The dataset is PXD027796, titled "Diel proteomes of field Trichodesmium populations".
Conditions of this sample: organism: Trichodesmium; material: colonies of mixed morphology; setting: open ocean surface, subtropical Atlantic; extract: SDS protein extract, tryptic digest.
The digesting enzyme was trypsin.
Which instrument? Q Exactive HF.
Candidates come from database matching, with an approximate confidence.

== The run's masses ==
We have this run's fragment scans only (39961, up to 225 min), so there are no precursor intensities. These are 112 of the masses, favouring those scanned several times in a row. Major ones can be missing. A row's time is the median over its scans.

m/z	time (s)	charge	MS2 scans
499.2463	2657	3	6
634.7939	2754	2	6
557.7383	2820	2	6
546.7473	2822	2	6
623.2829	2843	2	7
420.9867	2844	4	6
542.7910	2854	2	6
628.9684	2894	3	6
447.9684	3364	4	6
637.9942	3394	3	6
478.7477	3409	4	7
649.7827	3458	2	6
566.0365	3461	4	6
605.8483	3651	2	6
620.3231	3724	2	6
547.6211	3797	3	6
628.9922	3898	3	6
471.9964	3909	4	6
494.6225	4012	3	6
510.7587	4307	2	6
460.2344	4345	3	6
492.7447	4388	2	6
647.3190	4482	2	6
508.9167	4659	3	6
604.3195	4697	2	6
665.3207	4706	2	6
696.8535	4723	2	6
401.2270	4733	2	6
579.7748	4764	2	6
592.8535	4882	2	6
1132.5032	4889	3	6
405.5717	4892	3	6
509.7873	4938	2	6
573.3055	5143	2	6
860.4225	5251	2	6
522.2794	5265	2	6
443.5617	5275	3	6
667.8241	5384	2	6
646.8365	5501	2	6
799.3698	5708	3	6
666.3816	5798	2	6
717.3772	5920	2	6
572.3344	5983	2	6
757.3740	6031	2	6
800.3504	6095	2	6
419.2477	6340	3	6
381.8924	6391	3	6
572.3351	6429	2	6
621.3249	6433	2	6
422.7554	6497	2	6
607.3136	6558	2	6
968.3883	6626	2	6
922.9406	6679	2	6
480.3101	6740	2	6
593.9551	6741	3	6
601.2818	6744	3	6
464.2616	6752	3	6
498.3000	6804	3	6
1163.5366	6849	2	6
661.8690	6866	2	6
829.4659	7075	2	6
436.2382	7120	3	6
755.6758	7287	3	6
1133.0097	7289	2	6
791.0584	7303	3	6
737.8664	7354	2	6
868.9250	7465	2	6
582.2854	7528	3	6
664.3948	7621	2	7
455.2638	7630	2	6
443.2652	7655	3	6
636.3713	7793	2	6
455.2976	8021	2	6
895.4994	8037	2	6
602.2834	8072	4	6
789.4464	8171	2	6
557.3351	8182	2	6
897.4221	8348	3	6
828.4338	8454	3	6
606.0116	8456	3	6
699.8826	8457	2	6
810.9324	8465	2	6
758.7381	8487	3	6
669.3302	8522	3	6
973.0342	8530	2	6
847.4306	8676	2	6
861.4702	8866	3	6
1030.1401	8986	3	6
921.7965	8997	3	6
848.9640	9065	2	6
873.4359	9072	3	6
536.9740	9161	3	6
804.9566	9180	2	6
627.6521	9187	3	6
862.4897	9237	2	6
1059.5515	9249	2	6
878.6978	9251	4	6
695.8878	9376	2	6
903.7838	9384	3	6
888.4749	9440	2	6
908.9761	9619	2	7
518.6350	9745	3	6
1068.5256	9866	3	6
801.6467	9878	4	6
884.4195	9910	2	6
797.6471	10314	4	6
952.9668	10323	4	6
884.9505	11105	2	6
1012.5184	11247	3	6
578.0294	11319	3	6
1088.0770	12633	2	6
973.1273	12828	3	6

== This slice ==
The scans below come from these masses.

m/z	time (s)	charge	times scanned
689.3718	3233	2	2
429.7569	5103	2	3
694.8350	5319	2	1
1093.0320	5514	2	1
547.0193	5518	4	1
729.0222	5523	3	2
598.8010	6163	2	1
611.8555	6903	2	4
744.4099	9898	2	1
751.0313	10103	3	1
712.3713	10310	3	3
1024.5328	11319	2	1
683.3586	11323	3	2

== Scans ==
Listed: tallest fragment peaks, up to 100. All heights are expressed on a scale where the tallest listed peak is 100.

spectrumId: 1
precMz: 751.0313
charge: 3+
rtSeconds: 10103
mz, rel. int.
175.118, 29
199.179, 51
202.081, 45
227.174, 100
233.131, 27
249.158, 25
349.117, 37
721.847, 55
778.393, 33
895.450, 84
Likeliest peptide: SNM(ox)IYALGTLGYDFGTEARR
ID confidence: 90%
Annotated peaks:
- y16(2+), 895.450
- y13(2+), 721.847
- b2, 202.081
- b3, 349.117
- y14(2+), 778.393
- y1, 175.118

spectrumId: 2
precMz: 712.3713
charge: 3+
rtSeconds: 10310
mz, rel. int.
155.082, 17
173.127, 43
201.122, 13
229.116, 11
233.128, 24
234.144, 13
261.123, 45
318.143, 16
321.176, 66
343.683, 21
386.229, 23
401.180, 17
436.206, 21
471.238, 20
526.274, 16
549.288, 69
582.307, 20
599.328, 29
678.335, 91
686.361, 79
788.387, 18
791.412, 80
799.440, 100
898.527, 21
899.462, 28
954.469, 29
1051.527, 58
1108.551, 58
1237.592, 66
Likeliest peptide: SIKGWNLVEGPYIELDSSK
ID confidence: 99%
Annotated peaks:
- b7, 799.440
- y6, 678.335
- y7, 791.412
- b6, 686.361
- y5, 549.288
- y11, 1237.592
- y3, 321.176
- y10, 1108.551
- y9, 1051.527
- internal PY, 261.123
- a2, 173.127
- y8, 954.469
- b16-NH3(2+), 899.462
- internal PY-CO, 233.128
- b6(2+), 343.683
- b8, 898.527
- y4, 436.206
- b11-H2O(2+), 582.307
- internal GP, 155.082
- internal GPY, 318.143
- y9(2+), 526.274
- y2, 234.144
- b2, 201.122
- internal VE, 229.116

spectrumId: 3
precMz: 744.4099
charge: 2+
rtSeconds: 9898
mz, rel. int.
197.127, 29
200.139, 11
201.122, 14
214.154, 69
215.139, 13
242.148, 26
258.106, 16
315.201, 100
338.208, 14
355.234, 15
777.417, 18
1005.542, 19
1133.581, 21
Likeliest peptide: QLIQEVLDAYPAK
ID confidence: 90%
Annotated peaks:
- y3, 315.201
- a2, 214.154
- b2, 242.148
- y10, 1133.581
- y9, 1005.542
- y7, 777.417
- internal QE, 258.106
- b3, 355.234
- y2-NH3, 201.122
- b3-NH3, 338.208
- y2-H2O, 200.139

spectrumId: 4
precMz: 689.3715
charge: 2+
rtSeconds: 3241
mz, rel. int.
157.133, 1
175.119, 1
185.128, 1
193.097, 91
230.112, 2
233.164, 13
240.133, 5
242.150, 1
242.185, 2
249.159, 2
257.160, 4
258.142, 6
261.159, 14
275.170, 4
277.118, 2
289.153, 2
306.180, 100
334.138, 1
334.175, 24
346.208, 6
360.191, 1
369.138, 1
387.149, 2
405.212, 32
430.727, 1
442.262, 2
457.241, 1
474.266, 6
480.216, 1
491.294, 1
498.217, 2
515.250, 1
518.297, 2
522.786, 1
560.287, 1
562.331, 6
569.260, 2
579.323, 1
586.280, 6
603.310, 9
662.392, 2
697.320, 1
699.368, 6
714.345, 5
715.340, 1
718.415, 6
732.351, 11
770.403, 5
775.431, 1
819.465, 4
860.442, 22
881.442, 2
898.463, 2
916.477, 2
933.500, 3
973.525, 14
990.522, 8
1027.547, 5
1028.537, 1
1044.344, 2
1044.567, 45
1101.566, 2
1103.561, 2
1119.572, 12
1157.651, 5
Likeliest peptide: (cam)-YIAIKEEQAQK
ID confidence: 85%
Alternatives: another sequence or form (confidence 15%)
Annotated peaks:
- a2, 306.180
- a1, 193.097
- y9, 1044.567
- b3, 405.212
- b2, 334.175
- y7, 860.442
- y8, 973.525
- y6, 732.351
- y5, 603.310
- y2-NH3, 258.142
- y4, 474.266
- y3, 346.208
- y5-NH3, 586.280
- y10, 1157.651
- y9-NH3, 1027.547
- y6-H2O, 714.345
- y2, 275.170
- y2-H2O, 257.160
- b4, 518.297
- b9, 1103.561
- internal EEQ, 387.149
- internal AIKE, 442.262
- internal IK, 242.185
- y9(2+), 522.786
- y4-NH3, 457.241
- b6, 775.431
- internal IA-CO, 157.133
- y7(2+), 430.727
- y10(2+), 579.323
- internal IA, 185.128
- internal EEQ-H2O, 369.138

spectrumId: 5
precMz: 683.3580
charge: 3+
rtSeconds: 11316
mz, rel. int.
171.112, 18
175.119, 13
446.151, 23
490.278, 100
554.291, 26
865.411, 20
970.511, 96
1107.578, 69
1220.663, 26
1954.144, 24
Likeliest peptide: VALNSEDVLHGFYIPAFR
ID confidence: 90%
Annotated peaks:
- y4, 490.278
- y8, 970.511
- y9, 1107.578
- y10, 1220.663
- y9(2+), 554.291
- internal NSED, 446.151
- b2, 171.112
- y1, 175.119

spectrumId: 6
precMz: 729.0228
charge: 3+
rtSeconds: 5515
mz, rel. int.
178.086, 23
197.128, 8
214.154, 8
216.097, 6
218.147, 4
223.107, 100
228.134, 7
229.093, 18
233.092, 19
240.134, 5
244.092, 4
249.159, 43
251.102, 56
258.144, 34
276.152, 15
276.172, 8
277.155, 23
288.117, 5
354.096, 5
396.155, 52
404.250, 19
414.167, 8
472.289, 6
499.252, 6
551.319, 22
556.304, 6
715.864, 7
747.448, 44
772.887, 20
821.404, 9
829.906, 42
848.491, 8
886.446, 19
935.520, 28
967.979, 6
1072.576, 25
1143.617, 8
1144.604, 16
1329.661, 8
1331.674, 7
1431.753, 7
Likeliest peptide: YSYLNNTGEAHSTPVFKEK
ID confidence: 99%
Annotated peaks:
- a2, 223.107
- b2, 251.102
- b3-H2O, 396.155
- y6, 747.448
- internal YL-CO, 249.159
- y15(2+), 829.906
- y2-H2O, 258.144
- y8, 935.520
- y9, 1072.576
- internal YL, 277.155
- y4, 551.319
- y14(2+), 772.887
- y3, 404.250
- b2-H2O, 233.092
- y16(2+), 886.446
- internal NN, 229.093
- y2, 276.152
- y15-NH3(2+), 821.404
- b3, 414.167
- y7, 848.491
- internal PV, 197.128
- internal FK, 276.172
- y12, 1329.661
- y10, 1143.617
- internal LN, 228.134
- y13(2+), 715.864
- y17(2+), 967.979
- internal NT, 216.097
- internal PVFK, 472.289
- internal TGE, 288.117

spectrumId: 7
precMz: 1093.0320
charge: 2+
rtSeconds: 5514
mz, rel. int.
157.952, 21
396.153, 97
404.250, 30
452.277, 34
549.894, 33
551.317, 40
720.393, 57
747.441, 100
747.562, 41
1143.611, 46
Same neutral mass as scan 6, in a different charge state and at about the same time. Recurring here: that scan's y3, y4, y6 and y10.
Likeliest peptide: YSYLNNTGEAHSTPVFKEK
ID confidence: 60%
Alternatives: another sequence or form (confidence 40%)
Annotated peaks:
- y6, 747.441
- b3-H2O, 396.153
- y10, 1143.611
- y4, 551.317
- y3, 404.250

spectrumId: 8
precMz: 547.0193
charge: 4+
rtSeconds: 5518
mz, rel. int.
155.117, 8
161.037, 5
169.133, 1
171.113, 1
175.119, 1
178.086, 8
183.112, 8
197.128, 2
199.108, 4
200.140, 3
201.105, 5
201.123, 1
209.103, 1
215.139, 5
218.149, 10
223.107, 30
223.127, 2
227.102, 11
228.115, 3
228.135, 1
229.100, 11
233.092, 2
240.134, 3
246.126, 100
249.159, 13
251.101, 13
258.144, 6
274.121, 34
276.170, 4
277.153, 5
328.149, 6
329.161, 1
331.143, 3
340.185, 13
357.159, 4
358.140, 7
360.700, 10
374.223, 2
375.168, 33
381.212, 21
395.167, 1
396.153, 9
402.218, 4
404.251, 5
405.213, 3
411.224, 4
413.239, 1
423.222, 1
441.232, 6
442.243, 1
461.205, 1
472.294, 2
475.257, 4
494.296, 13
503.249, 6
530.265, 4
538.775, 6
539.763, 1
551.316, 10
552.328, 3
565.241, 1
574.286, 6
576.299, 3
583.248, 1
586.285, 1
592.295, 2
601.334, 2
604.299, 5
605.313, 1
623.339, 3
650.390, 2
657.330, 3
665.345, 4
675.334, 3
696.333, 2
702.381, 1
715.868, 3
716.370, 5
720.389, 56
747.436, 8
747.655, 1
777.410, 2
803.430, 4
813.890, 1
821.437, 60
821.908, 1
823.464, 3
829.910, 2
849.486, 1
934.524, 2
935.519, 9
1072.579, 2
Same neutral mass as scan 6, at another charge and at about the same time. Shared peaks include that scan's b2, y3, y4, y6, y8, y9, y13(2+) and y15(2+).
Likeliest peptide: YSYLNNTGEAHSTPVFKEK
ID confidence: 99%
Annotated peaks:
- a2, 223.107
- b2, 251.101
- y4, 551.316
- y8, 935.519
- b3-H2O, 396.153
- y6, 747.436
- y2-H2O, 258.144
- y3, 404.251
- y13(2+) 13C, 716.370
- y12(2+), 665.345
- y13(2+), 715.868
- b2-H2O, 233.092
- y6(2+), 374.223
- y9, 1072.579
- y15(2+), 829.910
- y5, 650.390

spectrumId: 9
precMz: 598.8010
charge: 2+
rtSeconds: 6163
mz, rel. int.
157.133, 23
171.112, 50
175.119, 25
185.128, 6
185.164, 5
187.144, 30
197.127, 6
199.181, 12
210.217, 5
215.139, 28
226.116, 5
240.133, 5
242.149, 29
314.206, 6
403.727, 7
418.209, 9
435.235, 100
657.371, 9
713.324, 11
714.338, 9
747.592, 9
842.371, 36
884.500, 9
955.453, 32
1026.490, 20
Likeliest peptide: VAAIEYDPYR
ID confidence: 99%
Annotated peaks:
- y3, 435.235
- b2, 171.112
- y6, 842.371
- y7, 955.453
- b3, 242.149
- y1, 175.119
- internal AI-CO, 157.133
- y8, 1026.490
- y5, 713.324
- y3-NH3, 418.209
- internal AI, 185.128

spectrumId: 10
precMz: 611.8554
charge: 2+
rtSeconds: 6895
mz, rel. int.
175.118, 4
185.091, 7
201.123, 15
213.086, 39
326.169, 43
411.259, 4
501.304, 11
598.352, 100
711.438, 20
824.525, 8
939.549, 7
Likeliest peptide: VSPDILPPGSIK
ID confidence: 90%
Annotated peaks:
- y6, 598.352
- internal PDI, 326.169
- internal PD, 213.086
- y7, 711.438
- internal SI, 201.123
- y5, 501.304
- y8, 824.525
- internal SP, 185.091
- y9, 939.549

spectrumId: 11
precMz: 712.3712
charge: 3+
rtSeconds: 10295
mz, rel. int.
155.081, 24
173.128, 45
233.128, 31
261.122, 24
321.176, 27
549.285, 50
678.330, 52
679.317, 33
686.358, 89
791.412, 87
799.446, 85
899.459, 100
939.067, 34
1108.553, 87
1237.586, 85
Same precursor as scan 2 and at about the same time. The peaks in common include scan 2's b6, b7, y3, y5, y6, y7, y10 and y11.
Likeliest peptide: SIKGWNLVEGPYIELDSSK
ID confidence: 90%
Annotated peaks:
- b16-NH3(2+), 899.459
- b6, 686.358
- y7, 791.412
- y10, 1108.553
- b7, 799.446
- y11, 1237.586
- y6, 678.330
- y5, 549.285
- a2, 173.128
- internal PY-CO, 233.128
- y3, 321.176
- internal PY, 261.122
- internal GP, 155.081

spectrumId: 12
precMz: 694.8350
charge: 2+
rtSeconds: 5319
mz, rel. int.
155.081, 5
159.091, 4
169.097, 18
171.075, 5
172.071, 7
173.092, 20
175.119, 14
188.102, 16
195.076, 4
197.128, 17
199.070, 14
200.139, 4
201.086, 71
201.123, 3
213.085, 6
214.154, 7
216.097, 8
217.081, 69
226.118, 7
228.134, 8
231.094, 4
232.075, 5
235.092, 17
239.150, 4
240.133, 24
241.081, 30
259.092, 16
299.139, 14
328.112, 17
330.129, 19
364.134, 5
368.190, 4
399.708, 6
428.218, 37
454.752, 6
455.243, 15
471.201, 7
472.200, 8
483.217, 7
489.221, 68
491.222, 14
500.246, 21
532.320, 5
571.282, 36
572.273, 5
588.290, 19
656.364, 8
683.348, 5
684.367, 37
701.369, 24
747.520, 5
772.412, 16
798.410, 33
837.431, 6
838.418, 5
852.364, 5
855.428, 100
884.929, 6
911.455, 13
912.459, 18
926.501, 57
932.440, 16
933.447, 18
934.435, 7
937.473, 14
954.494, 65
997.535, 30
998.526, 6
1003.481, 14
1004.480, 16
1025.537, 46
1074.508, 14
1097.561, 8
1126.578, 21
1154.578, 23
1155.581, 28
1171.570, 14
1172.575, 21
Likeliest peptide: RVEDALNGVAEES
ID confidence: 99%
Annotated peaks:
- b8, 855.428
- y2-H2O, 217.081
- b9, 954.494
- a9, 926.501
- b10, 1025.537
- b6, 684.367
- b8(2+), 428.218
- b5, 571.282
- b7, 798.410
- a10, 997.535
- b11 13C, 1155.581
- b11, 1154.578
- b4, 500.246
- a11, 1126.578
- internal AEE, 330.129
- y2, 235.092
- b9-NH3, 937.473
- internal GVA, 228.134
- b4-NH3, 483.217
- b7(2+), 399.708
- y3, 364.134
- b3-NH3, 368.190
- b2-NH3, 239.150

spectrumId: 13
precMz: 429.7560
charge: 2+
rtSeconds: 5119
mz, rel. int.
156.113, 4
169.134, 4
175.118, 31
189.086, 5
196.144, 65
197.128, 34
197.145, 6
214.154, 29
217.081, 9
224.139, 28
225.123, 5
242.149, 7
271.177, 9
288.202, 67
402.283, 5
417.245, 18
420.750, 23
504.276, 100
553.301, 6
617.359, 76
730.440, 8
Likeliest peptide: QLISEIR
ID confidence: 99%
Annotated peaks:
- y4, 504.276
- y5, 617.359
- y2, 288.202
- y1, 175.118
- a2, 214.154
- b2-H2O, 224.139
- precursor-H2O(2+), 420.750
- y3, 417.245
- y2-NH3, 271.177
- internal SE, 217.081
- y6, 730.440
- b2, 242.149
- b5-H2O, 553.301
- b2-NH3, 225.123
- internal SE-CO, 189.086

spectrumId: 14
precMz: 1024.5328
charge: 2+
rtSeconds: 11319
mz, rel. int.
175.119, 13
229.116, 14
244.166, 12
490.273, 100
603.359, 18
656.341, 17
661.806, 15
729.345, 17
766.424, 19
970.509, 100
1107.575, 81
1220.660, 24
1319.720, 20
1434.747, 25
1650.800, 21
The same neutral mass as scan 5, at another charge and at about the same time. The peaks in common include that scan's y1, y4, y8, y9 and y10.
Likeliest peptide: VALNSEDVLHGFYIPAFR
ID confidence: 99%
Annotated peaks:
- y4, 490.273
- y8, 970.509
- y9, 1107.575
- y12, 1434.747
- y10, 1220.660
- y14, 1650.800
- y11, 1319.720
- y6, 766.424
- y5, 603.359
- b7, 729.345
- y1, 175.119

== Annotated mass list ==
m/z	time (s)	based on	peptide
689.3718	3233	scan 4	(cam)-YIAIKEEQAQK
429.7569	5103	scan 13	QLISEIR
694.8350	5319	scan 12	RVEDALNGVAEES
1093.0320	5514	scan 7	YSYLNNTGEAHSTPVFKEK (uncertain)
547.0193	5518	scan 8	YSYLNNTGEAHSTPVFKEK
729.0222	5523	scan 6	YSYLNNTGEAHSTPVFKEK
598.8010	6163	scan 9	VAAIEYDPYR
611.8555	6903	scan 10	VSPDILPPGSIK
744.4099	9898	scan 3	QLIQEVLDAYPAK
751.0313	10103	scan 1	SNM(ox)IYALGTLGYDFGTEARR
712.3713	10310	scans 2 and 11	SIKGWNLVEGPYIELDSSK
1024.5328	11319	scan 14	VALNSEDVLHGFYIPAFR
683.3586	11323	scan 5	VALNSEDVLHGFYIPAFR